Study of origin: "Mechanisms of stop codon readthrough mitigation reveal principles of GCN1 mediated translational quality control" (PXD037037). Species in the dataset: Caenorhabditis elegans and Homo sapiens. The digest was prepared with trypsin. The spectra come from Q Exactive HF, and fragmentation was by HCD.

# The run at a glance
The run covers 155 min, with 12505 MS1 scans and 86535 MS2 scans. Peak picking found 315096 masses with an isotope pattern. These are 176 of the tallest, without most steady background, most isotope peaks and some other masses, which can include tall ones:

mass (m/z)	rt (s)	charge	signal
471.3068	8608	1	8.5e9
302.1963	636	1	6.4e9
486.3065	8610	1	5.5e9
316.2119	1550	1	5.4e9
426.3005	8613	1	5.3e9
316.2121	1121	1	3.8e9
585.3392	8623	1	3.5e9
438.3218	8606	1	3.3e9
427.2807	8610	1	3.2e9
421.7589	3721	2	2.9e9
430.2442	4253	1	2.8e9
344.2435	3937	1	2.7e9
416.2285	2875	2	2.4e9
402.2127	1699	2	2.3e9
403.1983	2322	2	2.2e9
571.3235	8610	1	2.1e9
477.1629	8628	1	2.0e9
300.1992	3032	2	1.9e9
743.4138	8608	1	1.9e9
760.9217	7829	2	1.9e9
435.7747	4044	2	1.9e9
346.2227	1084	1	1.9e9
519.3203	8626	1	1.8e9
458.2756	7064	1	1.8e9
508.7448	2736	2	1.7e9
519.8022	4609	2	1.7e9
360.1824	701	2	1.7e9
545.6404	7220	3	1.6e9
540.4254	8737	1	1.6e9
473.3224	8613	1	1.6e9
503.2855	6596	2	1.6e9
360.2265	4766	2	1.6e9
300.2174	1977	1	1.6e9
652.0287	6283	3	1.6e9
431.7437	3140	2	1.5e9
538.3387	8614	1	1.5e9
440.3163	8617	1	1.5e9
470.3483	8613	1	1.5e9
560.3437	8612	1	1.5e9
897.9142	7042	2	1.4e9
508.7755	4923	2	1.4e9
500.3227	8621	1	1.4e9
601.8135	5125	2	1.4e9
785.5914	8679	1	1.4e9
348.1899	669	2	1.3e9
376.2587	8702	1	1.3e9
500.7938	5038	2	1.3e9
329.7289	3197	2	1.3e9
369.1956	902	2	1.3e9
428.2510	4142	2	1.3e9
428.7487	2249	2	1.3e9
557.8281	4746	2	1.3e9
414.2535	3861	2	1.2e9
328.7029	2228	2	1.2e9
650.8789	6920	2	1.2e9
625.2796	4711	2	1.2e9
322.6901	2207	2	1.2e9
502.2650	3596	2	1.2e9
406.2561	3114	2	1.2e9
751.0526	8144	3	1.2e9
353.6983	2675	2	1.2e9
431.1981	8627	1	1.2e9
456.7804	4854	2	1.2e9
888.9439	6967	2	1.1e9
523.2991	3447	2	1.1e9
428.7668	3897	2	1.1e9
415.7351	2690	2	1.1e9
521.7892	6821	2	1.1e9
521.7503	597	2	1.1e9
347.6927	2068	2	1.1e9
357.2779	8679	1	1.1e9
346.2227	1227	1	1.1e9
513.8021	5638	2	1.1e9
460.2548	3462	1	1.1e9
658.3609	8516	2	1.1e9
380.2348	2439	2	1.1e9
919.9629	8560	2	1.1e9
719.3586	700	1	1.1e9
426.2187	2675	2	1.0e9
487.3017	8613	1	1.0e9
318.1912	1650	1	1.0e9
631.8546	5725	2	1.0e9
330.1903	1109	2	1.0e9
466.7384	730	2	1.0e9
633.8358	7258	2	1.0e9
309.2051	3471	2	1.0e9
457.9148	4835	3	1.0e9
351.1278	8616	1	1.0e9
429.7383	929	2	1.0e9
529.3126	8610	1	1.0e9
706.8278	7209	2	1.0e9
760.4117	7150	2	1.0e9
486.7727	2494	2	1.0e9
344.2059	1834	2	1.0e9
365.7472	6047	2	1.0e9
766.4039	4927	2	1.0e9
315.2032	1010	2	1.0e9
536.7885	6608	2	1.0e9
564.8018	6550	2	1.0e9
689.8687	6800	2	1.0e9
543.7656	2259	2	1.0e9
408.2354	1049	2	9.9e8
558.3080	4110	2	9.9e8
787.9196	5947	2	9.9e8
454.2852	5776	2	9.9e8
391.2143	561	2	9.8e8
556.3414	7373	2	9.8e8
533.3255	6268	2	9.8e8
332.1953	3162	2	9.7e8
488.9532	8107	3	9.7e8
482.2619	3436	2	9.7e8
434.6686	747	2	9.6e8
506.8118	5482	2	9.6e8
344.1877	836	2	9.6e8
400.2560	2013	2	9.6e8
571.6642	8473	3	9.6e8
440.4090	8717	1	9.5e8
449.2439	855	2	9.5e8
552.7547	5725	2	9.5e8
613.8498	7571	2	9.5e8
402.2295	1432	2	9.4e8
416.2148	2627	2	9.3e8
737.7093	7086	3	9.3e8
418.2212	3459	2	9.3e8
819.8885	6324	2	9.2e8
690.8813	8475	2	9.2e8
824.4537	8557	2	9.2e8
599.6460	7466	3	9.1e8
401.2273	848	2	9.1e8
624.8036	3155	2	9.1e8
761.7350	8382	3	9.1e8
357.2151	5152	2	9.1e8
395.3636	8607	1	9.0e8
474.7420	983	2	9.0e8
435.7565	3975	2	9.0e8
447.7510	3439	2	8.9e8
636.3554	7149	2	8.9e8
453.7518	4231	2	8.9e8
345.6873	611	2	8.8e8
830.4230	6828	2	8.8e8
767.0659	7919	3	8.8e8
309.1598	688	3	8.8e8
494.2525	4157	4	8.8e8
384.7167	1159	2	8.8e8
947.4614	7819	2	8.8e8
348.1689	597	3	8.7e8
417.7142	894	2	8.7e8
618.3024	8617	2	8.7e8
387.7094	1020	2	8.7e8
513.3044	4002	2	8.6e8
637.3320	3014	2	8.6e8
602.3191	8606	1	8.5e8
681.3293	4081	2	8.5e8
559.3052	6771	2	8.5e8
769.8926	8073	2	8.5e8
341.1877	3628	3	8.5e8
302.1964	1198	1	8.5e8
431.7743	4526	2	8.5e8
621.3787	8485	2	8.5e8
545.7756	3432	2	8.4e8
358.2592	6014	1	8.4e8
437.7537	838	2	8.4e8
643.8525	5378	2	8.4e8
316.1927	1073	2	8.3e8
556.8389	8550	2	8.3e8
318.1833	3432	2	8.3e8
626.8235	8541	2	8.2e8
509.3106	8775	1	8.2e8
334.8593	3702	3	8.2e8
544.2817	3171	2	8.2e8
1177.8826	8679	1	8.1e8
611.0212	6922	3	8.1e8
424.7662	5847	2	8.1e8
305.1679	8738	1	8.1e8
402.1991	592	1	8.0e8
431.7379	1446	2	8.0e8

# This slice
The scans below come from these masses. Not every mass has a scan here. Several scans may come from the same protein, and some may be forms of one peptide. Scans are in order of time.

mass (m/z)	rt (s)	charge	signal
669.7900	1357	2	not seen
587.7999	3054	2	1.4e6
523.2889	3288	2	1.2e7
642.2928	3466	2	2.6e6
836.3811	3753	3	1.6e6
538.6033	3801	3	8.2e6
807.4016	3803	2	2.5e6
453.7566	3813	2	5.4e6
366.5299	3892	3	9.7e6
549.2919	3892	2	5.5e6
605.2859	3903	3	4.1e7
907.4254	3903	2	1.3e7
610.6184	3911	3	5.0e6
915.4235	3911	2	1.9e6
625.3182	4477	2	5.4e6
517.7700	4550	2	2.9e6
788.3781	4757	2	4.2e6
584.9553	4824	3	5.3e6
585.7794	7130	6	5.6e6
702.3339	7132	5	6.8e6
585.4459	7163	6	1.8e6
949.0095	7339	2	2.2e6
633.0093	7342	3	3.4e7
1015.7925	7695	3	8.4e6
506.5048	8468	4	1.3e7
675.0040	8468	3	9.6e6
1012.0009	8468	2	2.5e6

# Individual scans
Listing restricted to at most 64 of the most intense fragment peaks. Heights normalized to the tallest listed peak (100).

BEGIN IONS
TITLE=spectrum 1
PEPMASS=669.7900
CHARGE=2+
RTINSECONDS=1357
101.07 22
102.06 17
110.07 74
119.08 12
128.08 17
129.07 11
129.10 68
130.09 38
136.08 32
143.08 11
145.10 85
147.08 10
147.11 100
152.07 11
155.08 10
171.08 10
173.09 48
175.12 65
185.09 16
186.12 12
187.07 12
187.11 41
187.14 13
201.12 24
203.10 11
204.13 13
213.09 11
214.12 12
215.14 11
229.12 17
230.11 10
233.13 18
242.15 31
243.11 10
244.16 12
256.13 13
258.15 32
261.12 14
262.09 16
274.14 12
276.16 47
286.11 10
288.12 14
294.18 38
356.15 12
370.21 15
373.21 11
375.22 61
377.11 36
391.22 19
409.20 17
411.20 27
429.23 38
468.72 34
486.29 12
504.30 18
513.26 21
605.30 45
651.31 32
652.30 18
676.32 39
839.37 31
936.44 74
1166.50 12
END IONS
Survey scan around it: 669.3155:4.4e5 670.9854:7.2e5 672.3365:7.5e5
Candidates:
1) TADDPYYSNHR (prob. 99%)
Protein: Protein-tyrosine sulfotransferase A (tpst-1, O77081)
Fragment matches: [(110.07, "H immonium"), (136.08, "Y immonium"), (145.10, "a2"), (155.08, "b2-H2O"), (173.09, "b2"), (175.12, "y1"), (288.12, "b3"), (409.20, "y3-NH3"), (468.72, "y7²⁺"), (513.26, "y4"), (676.32, "y5"), (839.37, "y6"), (936.44, "y7"), (1166.50, "y9")]

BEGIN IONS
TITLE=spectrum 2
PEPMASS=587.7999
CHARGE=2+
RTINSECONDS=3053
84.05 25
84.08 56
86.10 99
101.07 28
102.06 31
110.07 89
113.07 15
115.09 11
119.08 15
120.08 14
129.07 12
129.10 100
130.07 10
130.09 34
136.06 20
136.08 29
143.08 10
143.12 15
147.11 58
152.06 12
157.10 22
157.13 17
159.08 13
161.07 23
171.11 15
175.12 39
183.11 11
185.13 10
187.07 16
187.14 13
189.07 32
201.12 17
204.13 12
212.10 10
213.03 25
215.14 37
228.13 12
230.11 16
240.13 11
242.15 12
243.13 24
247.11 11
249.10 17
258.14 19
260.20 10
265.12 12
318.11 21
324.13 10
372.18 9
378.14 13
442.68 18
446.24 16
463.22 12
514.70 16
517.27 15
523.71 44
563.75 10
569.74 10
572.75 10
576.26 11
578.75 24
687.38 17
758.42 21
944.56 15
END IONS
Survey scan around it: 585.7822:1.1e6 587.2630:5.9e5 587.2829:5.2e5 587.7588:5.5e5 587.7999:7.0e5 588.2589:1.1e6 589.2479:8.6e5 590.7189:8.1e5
Candidates:
1) IEEIQVSGDGK (prob. 95%)
Protein: Protein BCCIP homolog (ZK1127.4, Q23402)
Fragment matches: [(84.05, "E-H2O immonium"), (84.08, "K-NH3 immonium"), (86.10, "L/I immonium"), (101.07, "Q immonium"), (102.06, "E immonium"), (129.10, "y1-H2O"), (130.09, "y1-NH3"), (147.11, "y1"), (204.13, "y2"), (215.14, "a2"), (243.13, "b2"), (372.18, "b3"), (463.22, "y5")]

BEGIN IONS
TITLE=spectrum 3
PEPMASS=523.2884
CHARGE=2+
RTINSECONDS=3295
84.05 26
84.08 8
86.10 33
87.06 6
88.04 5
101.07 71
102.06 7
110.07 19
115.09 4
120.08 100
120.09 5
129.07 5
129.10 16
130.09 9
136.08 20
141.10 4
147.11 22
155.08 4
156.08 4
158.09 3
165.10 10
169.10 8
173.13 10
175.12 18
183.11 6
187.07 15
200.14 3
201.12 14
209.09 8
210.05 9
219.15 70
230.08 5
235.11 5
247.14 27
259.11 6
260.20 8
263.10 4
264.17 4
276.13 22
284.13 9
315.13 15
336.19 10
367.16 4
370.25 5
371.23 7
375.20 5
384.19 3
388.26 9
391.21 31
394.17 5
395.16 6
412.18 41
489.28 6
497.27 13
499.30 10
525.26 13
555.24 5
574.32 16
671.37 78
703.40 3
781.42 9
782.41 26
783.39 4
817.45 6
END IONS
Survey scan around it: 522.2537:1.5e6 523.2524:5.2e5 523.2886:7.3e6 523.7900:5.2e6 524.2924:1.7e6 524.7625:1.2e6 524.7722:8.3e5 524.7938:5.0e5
Candidates:
1) VFQPGEQIK (prob. 99%)
Protein: Gamma-glutamyltranspeptidase 1 (C53D5.5, Q9N5V4)
Fragment matches: [(84.05, "E-H2O immonium"), (84.08, "K-NH3 immonium"), (86.10, "L/I immonium"), (101.07, "Q immonium"), (102.06, "E immonium"), (120.08, "F immonium"), (129.10, "y1-H2O"), (130.09, "y1-NH3"), (147.11, "y1"), (155.08, "int(PG)"), (187.07, "int(GE)"), (219.15, "a2"), (247.14, "b2"), (260.20, "y2"), (276.13, "int(FQ)"), (284.13, "int(PGE)"), (315.13, "int(GEQ)"), (336.19, "y6²⁺"), (370.25, "y3-H2O"), (371.23, "y3-NH3"), (375.20, "b3"), (388.26, "y3"), (391.21, "y7-H2O²⁺"), (412.18, "int(QPGE)"), (525.26, "int(PGEQI)"), (574.32, "y5"), (671.37, "y6"), (781.42, "y7-H2O"), (782.41, "y7-NH3")]

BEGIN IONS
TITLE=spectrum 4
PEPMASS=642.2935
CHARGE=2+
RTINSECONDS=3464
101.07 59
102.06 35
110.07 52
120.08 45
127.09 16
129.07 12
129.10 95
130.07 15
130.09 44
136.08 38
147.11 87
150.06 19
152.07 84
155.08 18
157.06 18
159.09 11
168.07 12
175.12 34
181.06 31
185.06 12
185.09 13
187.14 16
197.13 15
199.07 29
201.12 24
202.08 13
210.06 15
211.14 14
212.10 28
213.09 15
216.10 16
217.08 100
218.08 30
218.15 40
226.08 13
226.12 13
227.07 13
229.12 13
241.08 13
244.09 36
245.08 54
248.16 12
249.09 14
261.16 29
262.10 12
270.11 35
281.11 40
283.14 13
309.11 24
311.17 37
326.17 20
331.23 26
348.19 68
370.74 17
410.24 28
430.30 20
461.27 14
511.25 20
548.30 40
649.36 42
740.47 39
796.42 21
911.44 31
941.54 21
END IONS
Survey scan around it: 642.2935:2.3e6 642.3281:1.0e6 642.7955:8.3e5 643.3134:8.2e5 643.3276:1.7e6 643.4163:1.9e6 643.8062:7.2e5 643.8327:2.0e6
Candidates:
1) DEQDFTSISNK (prob. 99%)
Protein: NEDD8-activating enzyme E1 regulatory subunit (ula-1, Q18217)
Fragment matches: [(101.07, "Q immonium"), (102.06, "E immonium"), (120.08, "F immonium"), (129.10, "y1-H2O"), (130.09, "y1-NH3"), (147.11, "y1"), (217.08, "a2"), (227.07, "b2-H2O"), (245.08, "b2"), (261.16, "y2"), (348.19, "y3"), (461.27, "y4"), (511.25, "y9-H2O²⁺"), (548.30, "y5"), (649.36, "y6"), (796.42, "y7"), (911.44, "y8")]

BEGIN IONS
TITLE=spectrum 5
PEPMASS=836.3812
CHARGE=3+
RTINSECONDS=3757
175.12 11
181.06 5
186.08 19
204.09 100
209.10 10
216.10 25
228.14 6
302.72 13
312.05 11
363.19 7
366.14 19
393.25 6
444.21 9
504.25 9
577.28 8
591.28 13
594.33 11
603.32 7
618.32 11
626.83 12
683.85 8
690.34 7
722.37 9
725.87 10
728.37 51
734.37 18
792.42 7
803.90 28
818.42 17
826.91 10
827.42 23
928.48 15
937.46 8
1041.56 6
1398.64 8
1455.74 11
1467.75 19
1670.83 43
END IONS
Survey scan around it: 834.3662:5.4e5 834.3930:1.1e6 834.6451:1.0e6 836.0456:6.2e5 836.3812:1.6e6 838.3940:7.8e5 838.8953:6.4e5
Candidates:
1) TNPNLTLHDVTDK with an N-glycan of about 1038 Da, composition not settled, taking the precursor as the M+1 isotope peak (prob. 90%)
Protein: Steroidogenic acute regulatory-like protein 1 (strl-1, O17883)
Fragment matches: [(186.08, "oxonium HexNAc-H2O"), (204.09, "oxonium HexNAc"), (216.10, "b2"), (228.14, "int(NL)"), (363.19, "y3"), (366.14, "oxonium HexHexNAc"), (577.28, "y5"), (618.32, "y11-NH3²⁺"), (626.83, "y11²⁺"), (683.85, "y12²⁺"), (734.37, "Y0²⁺"), (827.42, "y7"), (928.48, "y8"), (937.46, "Y2²⁺"), (1041.56, "y9"), (1467.75, "Y0"), (1670.83, "Y1")]

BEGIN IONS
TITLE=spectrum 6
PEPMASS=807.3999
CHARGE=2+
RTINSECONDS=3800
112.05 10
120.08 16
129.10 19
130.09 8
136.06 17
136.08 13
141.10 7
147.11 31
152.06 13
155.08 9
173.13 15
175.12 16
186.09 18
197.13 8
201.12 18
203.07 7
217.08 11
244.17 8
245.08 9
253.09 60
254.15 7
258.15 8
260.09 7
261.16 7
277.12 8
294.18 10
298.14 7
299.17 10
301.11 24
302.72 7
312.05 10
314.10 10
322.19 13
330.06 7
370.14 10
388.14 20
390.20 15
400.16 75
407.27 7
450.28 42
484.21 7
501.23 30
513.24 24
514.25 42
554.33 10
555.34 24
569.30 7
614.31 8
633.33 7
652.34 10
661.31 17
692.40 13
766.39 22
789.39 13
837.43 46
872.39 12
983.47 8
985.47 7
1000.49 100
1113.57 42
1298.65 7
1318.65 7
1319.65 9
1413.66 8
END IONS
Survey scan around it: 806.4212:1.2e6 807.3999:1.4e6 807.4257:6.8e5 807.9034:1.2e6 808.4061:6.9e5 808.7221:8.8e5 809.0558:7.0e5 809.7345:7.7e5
Candidates:
1) LSDGQIYANSDFRK (prob. 99%)
Protein: Gamma-glutamyltranspeptidase 1 (C53D5.5, Q9N5V4)
Fragment matches: [(120.08, "F immonium"), (129.10, "y1-H2O"), (130.09, "y1-NH3"), (136.08, "Y immonium"), (147.11, "y1"), (173.13, "a2"), (201.12, "b2"), (260.09, "int(SDG)"), (298.14, "b3-H2O"), (299.17, "int(GQI)"), (301.11, "int(DGQ)"), (388.14, "int(SDGQ)"), (450.28, "y3"), (484.21, "b5-NH3"), (501.23, "b5"), (652.34, "y5"), (766.39, "y6"), (837.43, "y7"), (983.47, "y8-NH3"), (1000.49, "y8"), (1113.57, "y9"), (1298.65, "y11"), (1413.66, "y12")]

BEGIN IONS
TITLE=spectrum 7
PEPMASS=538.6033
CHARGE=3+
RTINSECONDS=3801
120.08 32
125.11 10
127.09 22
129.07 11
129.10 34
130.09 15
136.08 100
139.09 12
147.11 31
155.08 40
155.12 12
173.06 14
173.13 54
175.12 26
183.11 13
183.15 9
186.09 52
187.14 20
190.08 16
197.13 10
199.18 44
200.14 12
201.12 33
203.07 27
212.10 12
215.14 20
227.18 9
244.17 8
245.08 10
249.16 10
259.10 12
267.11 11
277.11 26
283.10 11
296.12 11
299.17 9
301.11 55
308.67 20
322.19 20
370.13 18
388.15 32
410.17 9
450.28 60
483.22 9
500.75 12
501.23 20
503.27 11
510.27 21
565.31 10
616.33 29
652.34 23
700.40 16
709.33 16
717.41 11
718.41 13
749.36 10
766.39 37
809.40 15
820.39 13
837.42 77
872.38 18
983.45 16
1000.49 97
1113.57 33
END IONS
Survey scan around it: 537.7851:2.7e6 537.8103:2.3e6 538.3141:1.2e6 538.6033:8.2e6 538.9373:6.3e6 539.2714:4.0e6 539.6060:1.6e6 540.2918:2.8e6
The same neutral mass as scan 6, in a different charge state and at about the same time. Shared peaks include that scan's b5, y1, y3, y5, y6, y7, y8 and y9.
Candidates:
1) LSDGQIYANSDFRK (prob. 99%)
Protein: Gamma-glutamyltranspeptidase 1 (C53D5.5, Q9N5V4)
Fragment matches: [(120.08, "F immonium"), (129.10, "y1-H2O"), (130.09, "y1-NH3"), (136.08, "Y immonium"), (147.11, "y1"), (173.06, "int(DG)"), (173.13, "a2"), (183.11, "b2-H2O"), (186.09, "int(GQ)"), (201.12, "b2"), (203.07, "int(SD)"), (299.17, "int(GQI)"), (301.11, "int(DGQ)"), (388.15, "int(SDGQ)"), (450.28, "y3"), (483.22, "b5-H2O"), (500.75, "y8²⁺"), (501.23, "b5"), (565.31, "y4"), (652.34, "y5"), (749.36, "y6-NH3"), (766.39, "y6"), (820.39, "y7-NH3"), (837.42, "y7"), (1000.49, "y8"), (1113.57, "y9")]

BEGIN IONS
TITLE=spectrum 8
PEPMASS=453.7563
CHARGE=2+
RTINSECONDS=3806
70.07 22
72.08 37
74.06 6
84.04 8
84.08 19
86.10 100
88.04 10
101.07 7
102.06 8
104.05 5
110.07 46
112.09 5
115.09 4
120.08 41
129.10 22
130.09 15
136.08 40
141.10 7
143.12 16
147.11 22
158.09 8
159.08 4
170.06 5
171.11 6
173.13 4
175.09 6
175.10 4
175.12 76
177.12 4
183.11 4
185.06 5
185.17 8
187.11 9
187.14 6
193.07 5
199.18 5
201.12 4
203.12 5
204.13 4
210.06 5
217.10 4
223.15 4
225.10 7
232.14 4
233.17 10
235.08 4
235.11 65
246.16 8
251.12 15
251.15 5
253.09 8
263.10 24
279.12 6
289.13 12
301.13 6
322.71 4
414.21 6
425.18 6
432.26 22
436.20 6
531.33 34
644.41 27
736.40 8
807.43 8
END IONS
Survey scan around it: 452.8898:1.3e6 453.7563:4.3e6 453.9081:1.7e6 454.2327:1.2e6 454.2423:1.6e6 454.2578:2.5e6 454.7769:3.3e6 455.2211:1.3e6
Candidates:
1) VAGYEVLR (prob. 50%)
Protein: Phorbol-ester/DAG-type domain-containing protein (citk-1, Q9XVH4), if the peptide is right
Fragment matches: [(72.08, "V immonium"), (84.04, "E-H2O immonium"), (86.10, "L/I immonium"), (102.06, "E immonium"), (112.09, "R-NH3 immonium"), (136.08, "Y immonium"), (143.12, "a2"), (158.09, "y1-NH3"), (171.11, "b2"), (175.12, "y1"), (736.40, "y6"), (807.43, "y7")]

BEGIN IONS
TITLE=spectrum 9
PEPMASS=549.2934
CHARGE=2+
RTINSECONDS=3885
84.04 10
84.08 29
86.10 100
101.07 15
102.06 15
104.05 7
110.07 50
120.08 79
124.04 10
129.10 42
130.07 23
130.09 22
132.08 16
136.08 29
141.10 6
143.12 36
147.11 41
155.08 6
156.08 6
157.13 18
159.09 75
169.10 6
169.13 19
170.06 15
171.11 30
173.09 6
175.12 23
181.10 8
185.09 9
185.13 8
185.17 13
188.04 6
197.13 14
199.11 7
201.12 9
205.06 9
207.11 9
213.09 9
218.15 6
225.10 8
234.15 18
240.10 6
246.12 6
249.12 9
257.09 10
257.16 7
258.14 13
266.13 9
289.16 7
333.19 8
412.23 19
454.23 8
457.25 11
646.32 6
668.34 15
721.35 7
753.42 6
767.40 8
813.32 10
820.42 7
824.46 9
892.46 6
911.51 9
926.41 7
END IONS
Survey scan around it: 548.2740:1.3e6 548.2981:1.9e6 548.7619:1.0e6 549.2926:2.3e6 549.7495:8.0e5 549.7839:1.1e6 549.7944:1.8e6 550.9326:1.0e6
Candidates:
1) WSADLIHQK (prob. 99%)
Protein: Paralyzed arrest at two-fold protein 6 (pat-6, O16785)
Fragment matches: [(84.04, "Q-NH3 immonium"), (84.08, "K-NH3 immonium"), (86.10, "L/I immonium"), (101.07, "Q immonium"), (110.07, "H immonium"), (129.10, "y1-H2O"), (130.09, "y1-NH3"), (147.11, "y1"), (159.09, "W immonium"), (246.12, "a2"), (257.16, "y2-H2O"), (258.14, "y2-NH3"), (412.23, "y3"), (668.34, "b6-H2O"), (753.42, "y6"), (824.46, "y7"), (911.51, "y8")]

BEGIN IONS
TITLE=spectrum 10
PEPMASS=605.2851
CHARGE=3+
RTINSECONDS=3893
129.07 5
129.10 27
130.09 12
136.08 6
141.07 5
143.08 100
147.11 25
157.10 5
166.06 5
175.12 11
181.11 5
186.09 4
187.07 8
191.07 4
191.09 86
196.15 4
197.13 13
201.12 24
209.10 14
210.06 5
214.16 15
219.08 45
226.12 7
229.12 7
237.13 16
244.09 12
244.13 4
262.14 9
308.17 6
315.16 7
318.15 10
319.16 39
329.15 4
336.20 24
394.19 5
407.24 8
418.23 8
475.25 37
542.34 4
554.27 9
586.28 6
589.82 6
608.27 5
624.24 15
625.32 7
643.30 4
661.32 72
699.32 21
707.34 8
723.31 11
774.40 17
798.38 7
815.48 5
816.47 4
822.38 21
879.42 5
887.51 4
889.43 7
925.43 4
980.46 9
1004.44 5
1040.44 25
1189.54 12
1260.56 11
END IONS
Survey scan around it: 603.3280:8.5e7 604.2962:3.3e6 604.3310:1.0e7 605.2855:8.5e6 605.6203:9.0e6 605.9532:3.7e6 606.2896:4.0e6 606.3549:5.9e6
Candidates:
1) SMVVHAGQDDLGEGVGDK (prob. 99%)
Protein: Superoxide dismutase [Cu-Zn] (sod-1, P34697)
Fragment matches: [(129.07, "int(AG)"), (129.10, "y1-H2O"), (130.09, "y1-NH3"), (147.11, "y1"), (157.10, "int(GV)"), (181.11, "int(HA-CO)"), (186.09, "int(GQ)"), (187.07, "int(GE)"), (191.09, "a2"), (201.12, "int(DL-CO)"), (209.10, "int(HA)"), (219.08, "b2"), (229.12, "int(DL)"), (237.13, "int(VH)"), (244.09, "int(QD)"), (244.13, "y2-H2O"), (262.14, "y2"), (308.17, "int(VHA)"), (318.15, "b3"), (319.16, "y3"), (329.15, "int(GVGD)"), (336.20, "int(VVH)"), (407.24, "int(VVHA)"), (418.23, "y4"), (475.25, "y5"), (554.27, "b5"), (586.28, "y6-H2O"), (625.32, "b6"), (643.30, "y7-H2O"), (661.32, "y7"), (699.32, "y14²⁺"), (774.40, "y8"), (798.38, "y16²⁺"), (889.43, "y9"), (925.43, "b9"), (1004.44, "y10"), (1040.44, "b10"), (1189.54, "y12"), (1260.56, "y13")]

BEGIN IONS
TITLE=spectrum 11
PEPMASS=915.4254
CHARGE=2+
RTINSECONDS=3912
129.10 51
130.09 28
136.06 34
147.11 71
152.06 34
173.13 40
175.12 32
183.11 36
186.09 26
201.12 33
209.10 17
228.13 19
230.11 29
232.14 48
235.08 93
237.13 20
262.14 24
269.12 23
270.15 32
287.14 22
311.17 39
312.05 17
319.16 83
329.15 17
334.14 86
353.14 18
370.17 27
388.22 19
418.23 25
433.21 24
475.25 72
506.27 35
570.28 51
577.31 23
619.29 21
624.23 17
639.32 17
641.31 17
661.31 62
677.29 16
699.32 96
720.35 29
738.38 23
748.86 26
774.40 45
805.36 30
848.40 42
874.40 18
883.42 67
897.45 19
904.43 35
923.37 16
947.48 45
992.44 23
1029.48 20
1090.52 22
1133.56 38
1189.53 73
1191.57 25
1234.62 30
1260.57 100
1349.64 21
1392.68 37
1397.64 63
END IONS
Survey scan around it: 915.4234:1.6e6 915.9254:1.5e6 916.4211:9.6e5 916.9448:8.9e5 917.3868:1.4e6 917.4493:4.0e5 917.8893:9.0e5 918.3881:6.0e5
Against scan 10, the neutral mass is about 16.00 Da heavier. Recurring here: scan 10's y3, y4, y5, y7, y8, y12, y13 and y14²⁺. Moved by the same mass: that scan's b2 to 235.08, b3 to 334.14, b5 to 570.28, b6 to 641.31.
Candidates:
1) SM(+15.99)VVHAGQDDLGEGVGDK (prob. 99%)
Protein: Superoxide dismutase [Cu-Zn] (sod-1, P34697)
Fragment matches: [(129.10, "y1-H2O"), (130.09, "y1-NH3"), (147.11, "y1"), (186.09, "int(GQ)"), (209.10, "int(HA)"), (235.08, "b2"), (237.13, "int(VH)"), (262.14, "y2"), (270.15, "b3-CH4SO"), (319.16, "y3"), (329.15, "int(GVGD)"), (334.14, "b3"), (418.23, "y4"), (433.21, "b4"), (475.25, "y5"), (506.27, "b5-CH4SO"), (570.28, "b5"), (577.31, "b6-CH4SO"), (641.31, "b6"), (661.31, "y7"), (699.32, "y14²⁺"), (748.86, "y15²⁺"), (774.40, "y8"), (883.42, "p-CH4SO²⁺"), (992.44, "b10-CH4SO"), (1189.53, "y12"), (1260.57, "y13"), (1397.64, "y14")]

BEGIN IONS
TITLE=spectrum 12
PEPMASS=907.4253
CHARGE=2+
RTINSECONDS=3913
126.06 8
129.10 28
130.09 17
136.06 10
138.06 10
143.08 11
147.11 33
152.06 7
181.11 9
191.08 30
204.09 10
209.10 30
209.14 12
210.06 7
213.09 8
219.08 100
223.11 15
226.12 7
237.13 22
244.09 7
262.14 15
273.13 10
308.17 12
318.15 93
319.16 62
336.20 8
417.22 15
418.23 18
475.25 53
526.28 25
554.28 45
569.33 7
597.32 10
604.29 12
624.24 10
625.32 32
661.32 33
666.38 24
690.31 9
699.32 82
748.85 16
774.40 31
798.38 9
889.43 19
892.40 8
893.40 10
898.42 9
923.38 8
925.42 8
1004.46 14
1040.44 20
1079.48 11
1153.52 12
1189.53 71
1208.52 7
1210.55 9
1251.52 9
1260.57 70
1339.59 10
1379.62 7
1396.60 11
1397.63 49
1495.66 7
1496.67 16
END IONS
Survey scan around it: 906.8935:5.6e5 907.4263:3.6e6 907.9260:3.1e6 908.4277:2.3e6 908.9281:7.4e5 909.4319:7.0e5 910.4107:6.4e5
Same neutral mass as scan 10, in a different charge state and at about the same time. The peaks in common include scan 10's y7, y8, y9, y10, y12, y13, y14²⁺ and y16²⁺.
Candidates:
1) SMVVHAGQDDLGEGVGDK (prob. 99%)
Protein: Superoxide dismutase [Cu-Zn] (sod-1, P34697)
Fragment matches: [(129.10, "y1-H2O"), (130.09, "y1-NH3"), (147.11, "y1"), (181.11, "int(HA-CO)"), (191.08, "a2"), (209.10, "int(HA)"), (209.14, "int(VH-CO)"), (219.08, "b2"), (237.13, "int(VH)"), (244.09, "int(QD)"), (262.14, "y2"), (308.17, "int(VHA)"), (318.15, "b3"), (319.16, "y3"), (336.20, "int(VVH)"), (417.22, "b4"), (418.23, "y4"), (475.25, "y5"), (526.28, "a5"), (554.28, "b5"), (597.32, "a6"), (604.29, "y6"), (625.32, "b6"), (661.32, "y7"), (699.32, "y14²⁺"), (748.85, "y15²⁺"), (774.40, "y8"), (798.38, "y16²⁺"), (889.43, "y9"), (898.42, "p-H2O²⁺"), (925.42, "b9"), (1004.46, "y10"), (1040.44, "b10"), (1153.52, "b11"), (1189.53, "y12"), (1210.55, "b12"), (1260.57, "y13"), (1339.59, "b13"), (1379.62, "y14-H2O"), (1396.60, "b14"), (1397.63, "y14")]

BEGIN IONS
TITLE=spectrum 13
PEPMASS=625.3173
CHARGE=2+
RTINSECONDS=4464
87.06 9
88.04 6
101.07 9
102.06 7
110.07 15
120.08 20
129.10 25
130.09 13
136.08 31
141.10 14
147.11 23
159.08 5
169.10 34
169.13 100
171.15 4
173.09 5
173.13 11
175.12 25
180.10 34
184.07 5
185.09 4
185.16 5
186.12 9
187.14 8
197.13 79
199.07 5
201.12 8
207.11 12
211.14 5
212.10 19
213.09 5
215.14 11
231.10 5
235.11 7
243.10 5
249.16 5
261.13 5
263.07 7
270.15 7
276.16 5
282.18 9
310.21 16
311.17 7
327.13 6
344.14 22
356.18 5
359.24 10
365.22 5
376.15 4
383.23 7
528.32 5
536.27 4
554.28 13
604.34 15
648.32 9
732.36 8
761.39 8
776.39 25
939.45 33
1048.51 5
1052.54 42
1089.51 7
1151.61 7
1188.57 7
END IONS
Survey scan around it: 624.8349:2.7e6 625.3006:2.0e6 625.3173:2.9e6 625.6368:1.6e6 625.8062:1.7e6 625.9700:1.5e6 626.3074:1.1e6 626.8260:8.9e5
Candidates:
1) VTDTAIAEIC(+57.02)R as its M+1 isotope (prob. 60%)
2) PSSSRGSARGMR as its M+1 isotope (prob. 5%)
The fragments do not clearly separate these candidates.
Protein: NEDD8-activating enzyme E1 regulatory subunit (ula-1, Q18217), if the peptide is right
Fragment matches for the first candidate: [(88.04, "D immonium"), (102.06, "E immonium"), (173.13, "a2"), (175.12, "y1"), (201.12, "b2"), (761.39, "y6"), (1048.51, "y9")]

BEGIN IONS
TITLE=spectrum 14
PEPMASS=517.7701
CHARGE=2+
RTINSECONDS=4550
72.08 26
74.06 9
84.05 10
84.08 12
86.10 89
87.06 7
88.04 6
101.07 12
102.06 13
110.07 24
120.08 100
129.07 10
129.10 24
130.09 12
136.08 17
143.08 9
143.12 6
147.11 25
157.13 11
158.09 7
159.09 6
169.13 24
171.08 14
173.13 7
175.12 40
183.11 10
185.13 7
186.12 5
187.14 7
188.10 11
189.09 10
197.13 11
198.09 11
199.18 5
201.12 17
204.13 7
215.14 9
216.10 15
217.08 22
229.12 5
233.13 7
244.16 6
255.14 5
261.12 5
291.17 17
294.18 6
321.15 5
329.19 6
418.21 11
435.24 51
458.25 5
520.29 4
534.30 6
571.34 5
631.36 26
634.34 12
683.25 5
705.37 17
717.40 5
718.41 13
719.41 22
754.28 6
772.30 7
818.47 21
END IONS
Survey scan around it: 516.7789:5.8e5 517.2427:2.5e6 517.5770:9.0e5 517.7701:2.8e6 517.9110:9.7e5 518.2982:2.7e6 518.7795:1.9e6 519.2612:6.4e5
Candidates:
1) TDLANTMLR (prob. 99%)
Protein: EIF3k (CELE_T16G1.9, Q9U367)
Fragment matches: [(74.06, "a1"), (86.10, "L/I immonium"), (87.06, "N immonium"), (88.04, "D immonium"), (158.09, "y1-NH3"), (175.12, "y1"), (189.09, "a2"), (217.08, "b2"), (520.29, "y4"), (634.34, "y5"), (705.37, "y6")]

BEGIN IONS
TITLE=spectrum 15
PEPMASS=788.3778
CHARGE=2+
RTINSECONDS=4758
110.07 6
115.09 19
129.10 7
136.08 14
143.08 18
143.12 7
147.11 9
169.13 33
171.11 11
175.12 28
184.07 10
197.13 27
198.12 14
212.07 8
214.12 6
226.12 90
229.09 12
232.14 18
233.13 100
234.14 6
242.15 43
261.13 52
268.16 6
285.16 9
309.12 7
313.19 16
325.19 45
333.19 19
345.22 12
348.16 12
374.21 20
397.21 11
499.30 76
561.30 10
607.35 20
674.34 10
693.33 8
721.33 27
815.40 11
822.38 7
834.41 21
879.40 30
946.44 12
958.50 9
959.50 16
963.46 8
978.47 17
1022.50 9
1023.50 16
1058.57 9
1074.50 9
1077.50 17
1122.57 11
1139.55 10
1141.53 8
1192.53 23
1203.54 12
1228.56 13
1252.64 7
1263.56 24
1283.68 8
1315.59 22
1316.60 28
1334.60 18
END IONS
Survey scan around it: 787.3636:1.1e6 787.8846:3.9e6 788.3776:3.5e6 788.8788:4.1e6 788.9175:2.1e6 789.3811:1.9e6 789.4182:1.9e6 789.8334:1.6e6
Candidates:
1) AAVAADNEIC(+57.02)SEIGR (prob. 99%)
Protein: Gamma-glutamyltranspeptidase 1 (C53D5.5, Q9N5V4)
Fragment matches: [(115.09, "a2"), (143.08, "b2"), (175.12, "y1"), (232.14, "y2"), (242.15, "b3"), (313.19, "b4"), (345.22, "y3"), (561.30, "y5"), (721.33, "y6"), (834.41, "y7"), (963.46, "y8"), (1077.50, "y9"), (1192.53, "y10"), (1263.56, "y11"), (1334.60, "y12")]
Probably mixed in: M(+15.99)ILEQMSNDPGAVR, charge 2, m/z 788.88; its peaks: b2 261.13, b3 374.21, y5 499.30, y8 815.40, y9 946.44, y10 1074.50, y11 1203.54

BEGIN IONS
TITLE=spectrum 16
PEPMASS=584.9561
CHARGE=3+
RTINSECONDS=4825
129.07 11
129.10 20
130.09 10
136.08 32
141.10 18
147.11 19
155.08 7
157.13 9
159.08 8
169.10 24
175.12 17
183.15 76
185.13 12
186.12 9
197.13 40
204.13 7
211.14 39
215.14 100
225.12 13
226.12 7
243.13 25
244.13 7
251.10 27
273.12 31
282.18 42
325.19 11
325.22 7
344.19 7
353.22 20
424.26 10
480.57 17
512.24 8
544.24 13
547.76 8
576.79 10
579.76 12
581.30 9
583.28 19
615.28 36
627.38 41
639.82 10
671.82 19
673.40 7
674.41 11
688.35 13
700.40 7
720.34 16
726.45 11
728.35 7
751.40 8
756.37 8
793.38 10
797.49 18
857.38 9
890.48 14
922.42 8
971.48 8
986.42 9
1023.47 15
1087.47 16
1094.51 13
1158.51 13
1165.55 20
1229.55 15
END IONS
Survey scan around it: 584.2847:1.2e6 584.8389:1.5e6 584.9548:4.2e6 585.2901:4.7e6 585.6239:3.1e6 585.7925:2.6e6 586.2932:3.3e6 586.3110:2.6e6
Candidates:
1) EIAPLAATEEM(+15.99)YRDK (prob. 99%)
Protein: Gamma-glutamyltranspeptidase 1 (C53D5.5, Q9N5V4)
Fragment matches: [(129.10, "y1-H2O"), (130.09, "y1-NH3"), (136.08, "Y immonium"), (147.11, "y1"), (215.14, "a2"), (225.12, "b2-H2O"), (243.13, "b2"), (244.13, "y2-H2O"), (282.18, "int(IAP)"), (353.22, "int(APLA)"), (480.57, "y12³⁺"), (512.24, "y8-CH4SO²⁺"), (544.24, "y8²⁺"), (547.76, "y9-CH4SO²⁺"), (579.76, "y9²⁺"), (581.30, "y4"), (583.28, "y10-CH4SO²⁺"), (615.28, "y10²⁺"), (639.82, "y11-CH4SO²⁺"), (671.82, "y11²⁺"), (688.35, "y12-CH4SO²⁺"), (720.34, "y12²⁺"), (728.35, "y5"), (793.38, "y6-CH4SO"), (857.38, "y6"), (922.42, "y7-CH4SO"), (986.42, "y7"), (1023.47, "y8-CH4SO"), (1087.47, "y8"), (1094.51, "y9-CH4SO"), (1158.51, "y9"), (1165.55, "y10-CH4SO"), (1229.55, "y10")]

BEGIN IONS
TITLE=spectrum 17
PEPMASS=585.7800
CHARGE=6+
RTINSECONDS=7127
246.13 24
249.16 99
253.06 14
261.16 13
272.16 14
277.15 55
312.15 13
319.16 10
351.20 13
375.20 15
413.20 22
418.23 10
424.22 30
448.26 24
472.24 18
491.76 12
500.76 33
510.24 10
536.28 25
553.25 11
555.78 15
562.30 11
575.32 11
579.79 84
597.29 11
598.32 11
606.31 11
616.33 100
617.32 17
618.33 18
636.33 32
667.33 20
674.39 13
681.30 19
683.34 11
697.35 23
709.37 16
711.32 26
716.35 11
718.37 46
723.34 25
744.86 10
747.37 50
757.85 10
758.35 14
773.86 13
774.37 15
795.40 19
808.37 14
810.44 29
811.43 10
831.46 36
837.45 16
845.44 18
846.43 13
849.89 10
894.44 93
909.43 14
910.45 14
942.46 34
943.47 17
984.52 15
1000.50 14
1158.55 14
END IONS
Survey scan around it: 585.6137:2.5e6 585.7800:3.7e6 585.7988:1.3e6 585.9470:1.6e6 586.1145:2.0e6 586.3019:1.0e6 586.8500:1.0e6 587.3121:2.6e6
Candidates:
1) GLTPGLHGFHVHQYGDSTN(+0.98)GC(+57.02)ISAGPHFNPFGK as its M+2 isotope (prob. 85%)
Protein: Superoxide dismutase [Cu-Zn] (sod-1, P34697)
Fragment matches: [(272.16, "b3"), (351.20, "y3"), (448.26, "y4"), (472.24, "y8²⁺"), (500.76, "y9²⁺"), (536.28, "y10²⁺"), (562.30, "y5"), (579.79, "y11²⁺"), (618.33, "b12-H2O²⁺"), (636.33, "y12²⁺"), (709.37, "y6"), (716.35, "y13²⁺"), (744.86, "y14²⁺"), (846.43, "y7"), (849.89, "b16-H2O²⁺"), (943.47, "y8"), (1000.50, "y9"), (1158.55, "y11")]

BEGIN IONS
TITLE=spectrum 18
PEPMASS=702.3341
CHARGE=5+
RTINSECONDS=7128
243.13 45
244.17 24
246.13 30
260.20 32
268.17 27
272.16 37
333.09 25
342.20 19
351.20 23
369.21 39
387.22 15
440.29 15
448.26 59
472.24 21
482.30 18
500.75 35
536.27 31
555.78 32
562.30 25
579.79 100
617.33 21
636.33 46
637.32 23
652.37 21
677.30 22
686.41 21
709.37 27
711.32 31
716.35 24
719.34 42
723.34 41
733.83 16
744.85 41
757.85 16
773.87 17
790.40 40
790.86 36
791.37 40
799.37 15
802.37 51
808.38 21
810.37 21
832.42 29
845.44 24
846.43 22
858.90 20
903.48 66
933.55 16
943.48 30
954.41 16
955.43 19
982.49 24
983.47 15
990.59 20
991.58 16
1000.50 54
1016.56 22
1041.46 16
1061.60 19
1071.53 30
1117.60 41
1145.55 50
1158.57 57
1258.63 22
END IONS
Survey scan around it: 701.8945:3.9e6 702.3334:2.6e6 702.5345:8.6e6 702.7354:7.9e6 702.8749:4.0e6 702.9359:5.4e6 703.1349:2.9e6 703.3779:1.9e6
Candidates:
1) GLTPGLHGFHVHQYGDSTN(+0.98)GC(+57.02)ISAGPHFNPFGK (prob. 95%)
Protein: Superoxide dismutase [Cu-Zn] (sod-1, P34697)
Fragment matches: [(244.17, "a3"), (268.17, "int(PGL)"), (272.16, "b3"), (333.09, "int(N(+0.98)GC(+57.02))"), (351.20, "y3"), (369.21, "b4"), (448.26, "y4"), (472.24, "y8²⁺"), (500.75, "y9²⁺"), (536.27, "y10²⁺"), (562.30, "y5"), (579.79, "y11²⁺"), (636.33, "y12²⁺"), (709.37, "y6"), (716.35, "y13²⁺"), (744.85, "y14²⁺"), (802.37, "y15²⁺"), (846.43, "y7"), (943.48, "y8"), (983.47, "y9-NH3"), (1000.50, "y9"), (1071.53, "y10"), (1158.57, "y11")]

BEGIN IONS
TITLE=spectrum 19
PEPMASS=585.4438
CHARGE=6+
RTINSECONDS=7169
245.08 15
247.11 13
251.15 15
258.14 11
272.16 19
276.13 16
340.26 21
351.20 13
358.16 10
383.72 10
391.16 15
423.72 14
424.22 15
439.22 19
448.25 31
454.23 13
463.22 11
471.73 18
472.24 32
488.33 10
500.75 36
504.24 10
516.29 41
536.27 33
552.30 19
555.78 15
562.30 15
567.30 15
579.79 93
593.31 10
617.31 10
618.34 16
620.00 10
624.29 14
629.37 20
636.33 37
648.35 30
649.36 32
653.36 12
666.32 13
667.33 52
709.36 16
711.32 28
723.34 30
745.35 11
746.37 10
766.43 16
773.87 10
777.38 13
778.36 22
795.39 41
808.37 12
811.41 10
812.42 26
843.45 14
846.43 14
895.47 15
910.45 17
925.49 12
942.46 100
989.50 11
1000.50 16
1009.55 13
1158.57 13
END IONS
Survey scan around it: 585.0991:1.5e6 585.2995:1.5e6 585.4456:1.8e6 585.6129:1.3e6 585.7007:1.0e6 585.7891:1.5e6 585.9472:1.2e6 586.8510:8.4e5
The same neutral mass as scan 18, at another charge. Shared peaks include scan 18's y7, y8²⁺, y9, y9²⁺, y10²⁺, y11, y11²⁺ and y12²⁺.
Candidates:
1) GLTPGLHGFHVHQYGDSTN(+0.98)GC(+57.02)ISAGPHFNPFGK (prob. 80%)
2) GLTPGLHGFHVHQ(+0.98)YGDSTNGC(+57.02)ISAGPHFNPFGK (prob. 5%)
Protein: Superoxide dismutase [Cu-Zn] (sod-1, P34697)
Fragment matches for the first candidate: [(272.16, "b3"), (351.20, "y3"), (423.72, "y7²⁺"), (424.22, "y7²⁺ 13C"), (448.25, "y4"), (472.24, "y8²⁺"), (500.75, "y9²⁺"), (536.27, "y10²⁺"), (562.30, "y5"), (579.79, "y11²⁺"), (636.33, "y12²⁺"), (709.36, "y6"), (846.43, "y7"), (1000.50, "y9"), (1158.57, "y11")]

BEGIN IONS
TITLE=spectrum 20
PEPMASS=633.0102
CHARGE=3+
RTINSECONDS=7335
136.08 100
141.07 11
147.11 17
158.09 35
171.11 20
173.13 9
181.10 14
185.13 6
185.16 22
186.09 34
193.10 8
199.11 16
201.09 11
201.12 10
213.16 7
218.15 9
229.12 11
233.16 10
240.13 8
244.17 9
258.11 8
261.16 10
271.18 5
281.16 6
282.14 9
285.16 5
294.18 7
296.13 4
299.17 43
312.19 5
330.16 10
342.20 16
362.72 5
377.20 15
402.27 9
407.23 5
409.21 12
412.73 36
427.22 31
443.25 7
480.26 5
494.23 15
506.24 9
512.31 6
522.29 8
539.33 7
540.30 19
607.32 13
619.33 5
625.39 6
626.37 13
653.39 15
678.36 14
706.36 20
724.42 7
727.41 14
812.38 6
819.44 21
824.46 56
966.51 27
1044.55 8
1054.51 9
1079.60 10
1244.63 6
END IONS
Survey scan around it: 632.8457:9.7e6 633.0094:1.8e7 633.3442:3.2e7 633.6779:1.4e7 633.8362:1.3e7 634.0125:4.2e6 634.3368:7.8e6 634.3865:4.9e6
Candidates:
1) PTIDLLAEGYPTSHALAK (prob. 99%)
Protein: Gamma-glutamyltranspeptidase 1 (C53D5.5, Q9N5V4)
Fragment matches: [(136.08, "Y immonium"), (147.11, "y1"), (171.11, "a2"), (181.10, "b2-H2O"), (185.13, "int(LA)"), (199.11, "b2"), (201.09, "int(AE)"), (201.12, "y2-NH3"), (218.15, "y2"), (229.12, "int(ID)"), (258.11, "int(AEG)"), (294.18, "b3-H2O"), (296.13, "int(SHA)"), (312.19, "b3"), (330.16, "int(TID)"), (342.20, "int(IDL)"), (402.27, "y4"), (409.21, "b4-H2O"), (412.73, "y8²⁺"), (427.22, "b4"), (494.23, "int(PTSHA)"), (512.31, "a5"), (522.29, "b5-H2O"), (539.33, "y5"), (540.30, "b5"), (607.32, "int(PTSHAL)"), (625.39, "a6"), (626.37, "y6"), (653.39, "b6"), (724.42, "b7"), (727.41, "y7"), (824.46, "y8"), (1044.55, "y10"), (1244.63, "y12")]

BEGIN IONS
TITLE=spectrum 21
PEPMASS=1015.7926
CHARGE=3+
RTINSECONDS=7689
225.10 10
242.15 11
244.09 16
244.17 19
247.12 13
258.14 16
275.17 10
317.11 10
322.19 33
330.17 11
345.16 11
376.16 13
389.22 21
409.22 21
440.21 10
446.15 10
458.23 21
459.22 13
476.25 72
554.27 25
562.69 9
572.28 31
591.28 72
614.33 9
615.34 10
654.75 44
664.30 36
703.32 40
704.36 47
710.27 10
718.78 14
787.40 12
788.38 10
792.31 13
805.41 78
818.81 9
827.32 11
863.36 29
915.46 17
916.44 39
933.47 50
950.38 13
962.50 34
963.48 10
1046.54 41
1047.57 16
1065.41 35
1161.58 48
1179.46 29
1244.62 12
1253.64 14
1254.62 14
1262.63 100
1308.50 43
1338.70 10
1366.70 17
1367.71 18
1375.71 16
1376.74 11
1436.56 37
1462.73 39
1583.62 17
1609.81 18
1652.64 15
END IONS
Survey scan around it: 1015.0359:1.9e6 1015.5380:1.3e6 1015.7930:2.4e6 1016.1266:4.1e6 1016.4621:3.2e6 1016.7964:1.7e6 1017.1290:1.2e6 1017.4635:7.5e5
Candidates:
1) AIHSYMC(+57.02)SDNEQFSITDIQTLDSNQK (prob. 99%)
Protein: MD-2-related lipid-recognition domain-containing protein (C17F4.7, Q9BKP8)
Fragment matches: [(225.10, "int(HS)"), (242.15, "int(IQ)"), (244.09, "int(NE)"), (258.14, "y2-NH3"), (275.17, "y2"), (317.11, "int(SDN)"), (322.19, "b3"), (389.22, "y3"), (409.22, "b4"), (446.15, "int(SDNE)"), (458.23, "int(TDIQ)"), (459.22, "y4-NH3"), (476.25, "y4"), (554.27, "b5-H2O"), (572.28, "b5"), (591.28, "y5"), (654.75, "b11²⁺"), (703.32, "b6"), (704.36, "y6"), (710.27, "b12-NH3²⁺"), (718.78, "b12²⁺"), (787.40, "y7-H2O"), (788.38, "y7-NH3"), (792.31, "b13²⁺"), (805.41, "y7"), (827.32, "b14-NH3²⁺"), (863.36, "b7"), (915.46, "y8-H2O"), (916.44, "y8-NH3"), (933.47, "y8"), (950.38, "b8"), (1046.54, "y9"), (1065.41, "b9"), (1161.58, "y10"), (1179.46, "b10"), (1244.62, "y11-H2O"), (1262.63, "y11"), (1308.50, "b11"), (1375.71, "y12"), (1436.56, "b12"), (1462.73, "y13"), (1583.62, "b13"), (1609.81, "y14"), (1652.64, "b14-H2O")]

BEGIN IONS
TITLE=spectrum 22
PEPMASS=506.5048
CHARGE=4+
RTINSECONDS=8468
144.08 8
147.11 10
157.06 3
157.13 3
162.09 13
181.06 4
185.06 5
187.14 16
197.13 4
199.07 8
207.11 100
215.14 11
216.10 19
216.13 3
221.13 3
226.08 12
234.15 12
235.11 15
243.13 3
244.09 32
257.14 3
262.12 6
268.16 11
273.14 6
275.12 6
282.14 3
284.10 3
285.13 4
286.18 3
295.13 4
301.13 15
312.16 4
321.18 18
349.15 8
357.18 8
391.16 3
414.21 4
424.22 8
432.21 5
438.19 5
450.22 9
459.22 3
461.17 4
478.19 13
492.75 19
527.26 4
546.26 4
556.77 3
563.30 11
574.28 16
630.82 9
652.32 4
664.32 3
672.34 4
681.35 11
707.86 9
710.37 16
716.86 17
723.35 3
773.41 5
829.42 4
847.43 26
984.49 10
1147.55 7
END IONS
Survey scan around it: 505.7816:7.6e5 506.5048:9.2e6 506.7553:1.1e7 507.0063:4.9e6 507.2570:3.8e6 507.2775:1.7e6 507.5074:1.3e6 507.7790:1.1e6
Candidates:
1) SFNEIATLYHHFLESSK (prob. 99%)
Protein: Gamma-glutamyltranspeptidase 1 (C53D5.5, Q9N5V4)
Fragment matches: [(147.11, "y1"), (187.14, "int(TL-CO)"), (197.13, "int(TL-H2O)"), (207.11, "a2"), (215.14, "int(TL)"), (216.10, "int(NE-CO)"), (216.13, "y2-H2O"), (226.08, "int(NE-H2O)"), (234.15, "y2"), (235.11, "b2"), (243.13, "int(EI)"), (244.09, "int(NE)"), (257.14, "int(HF-CO)"), (262.12, "int(FN)"), (268.16, "int(IAT-H2O)"), (273.14, "int(YH-CO)"), (275.12, "int(HH)"), (285.13, "int(HF)"), (286.18, "int(IAT)"), (301.13, "int(YH)"), (321.18, "y3"), (349.15, "b3"), (357.18, "int(NEI)"), (391.16, "int(FNE)"), (424.22, "y7²⁺"), (432.21, "y4-H2O"), (438.19, "int(YHH)"), (450.22, "y4"), (461.17, "b4-NH3"), (478.19, "b4"), (492.75, "y8²⁺"), (527.26, "int(HFLE)"), (563.30, "y5"), (574.28, "y9²⁺"), (630.82, "y10²⁺"), (672.34, "y11-H2O²⁺"), (681.35, "y11²⁺"), (707.86, "y12-H2O²⁺"), (710.37, "y6"), (716.86, "y12²⁺"), (773.41, "y13²⁺"), (829.42, "y7-H2O"), (847.43, "y7"), (984.49, "y8"), (1147.55, "y9")]

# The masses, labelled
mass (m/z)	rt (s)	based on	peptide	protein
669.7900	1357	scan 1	TADDPYYSNHR	tpst-1
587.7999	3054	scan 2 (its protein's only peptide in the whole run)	IEEIQVSGDGK	ZK1127.4 (rests on one peptide)
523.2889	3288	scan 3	VFQPGEQIK	C53D5.5
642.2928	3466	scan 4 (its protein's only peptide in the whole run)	DEQDFTSISNK	ula-1 (rests on one peptide)
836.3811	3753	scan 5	TNPNLTLHDVTDK plus an N-glycan near 1038 Da; its composition is open, taking the precursor as the M+1 isotope peak	strl-1
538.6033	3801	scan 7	LSDGQIYANSDFRK	C53D5.5
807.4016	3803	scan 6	LSDGQIYANSDFRK	C53D5.5
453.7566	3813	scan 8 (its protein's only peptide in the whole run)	VAGYEVLR (uncertain)	citk-1, if the peptide is right (rests on one peptide)
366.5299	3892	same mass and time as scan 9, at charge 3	WSADLIHQK	pat-6
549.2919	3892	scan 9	WSADLIHQK	pat-6
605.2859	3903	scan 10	SMVVHAGQDDLGEGVGDK	sod-1
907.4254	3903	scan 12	SMVVHAGQDDLGEGVGDK	sod-1
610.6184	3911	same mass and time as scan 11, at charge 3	SM(+15.99)VVHAGQDDLGEGVGDK	sod-1
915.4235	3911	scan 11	SM(+15.99)VVHAGQDDLGEGVGDK	sod-1
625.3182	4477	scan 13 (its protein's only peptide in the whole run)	VTDTAIAEIC(+57.02)R as its M+1 isotope (uncertain)	ula-1, if the peptide is right (rests on one peptide)
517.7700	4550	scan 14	TDLANTMLR	EIF3k (Q9U367)
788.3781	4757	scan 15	AAVAADNEIC(+57.02)SEIGR	C53D5.5
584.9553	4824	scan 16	EIAPLAATEEM(+15.99)YRDK	C53D5.5
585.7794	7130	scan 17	GLTPGLHGFHVHQYGDSTN(+0.98)GC(+57.02)ISAGPHFNPFGK as its M+2 isotope	sod-1
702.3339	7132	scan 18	GLTPGLHGFHVHQYGDSTN(+0.98)GC(+57.02)ISAGPHFNPFGK	sod-1
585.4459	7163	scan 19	GLTPGLHGFHVHQYGDSTN(+0.98)GC(+57.02)ISAGPHFNPFGK (uncertain)	sod-1
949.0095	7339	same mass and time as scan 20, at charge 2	PTIDLLAEGYPTSHALAK	C53D5.5
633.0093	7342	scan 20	PTIDLLAEGYPTSHALAK	C53D5.5
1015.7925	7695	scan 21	AIHSYMC(+57.02)SDNEQFSITDIQTLDSNQK	C17F4.7
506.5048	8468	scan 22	SFNEIATLYHHFLESSK	C53D5.5
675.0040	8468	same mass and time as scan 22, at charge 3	SFNEIATLYHHFLESSK	C53D5.5
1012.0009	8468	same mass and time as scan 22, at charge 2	SFNEIATLYHHFLESSK	C53D5.5

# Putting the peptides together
- Scans 3, 6, 7, 15, 16, 20 and 22: 6 peptides of Gamma-glutamyltranspeptidase 1 (C53D5.5, Q9N5V4). These scans cover residues 104-118, 171-185, 225-242, 268-276, 375-391 and 620-633 of its 642 residues.
- Scans 10, 11, 12, 17, 18 and 19: 2 peptides of Superoxide dismutase [Cu-Zn] (sod-1, P34697). These scans cover residues 59-91 and 138-155 of its 180 residues.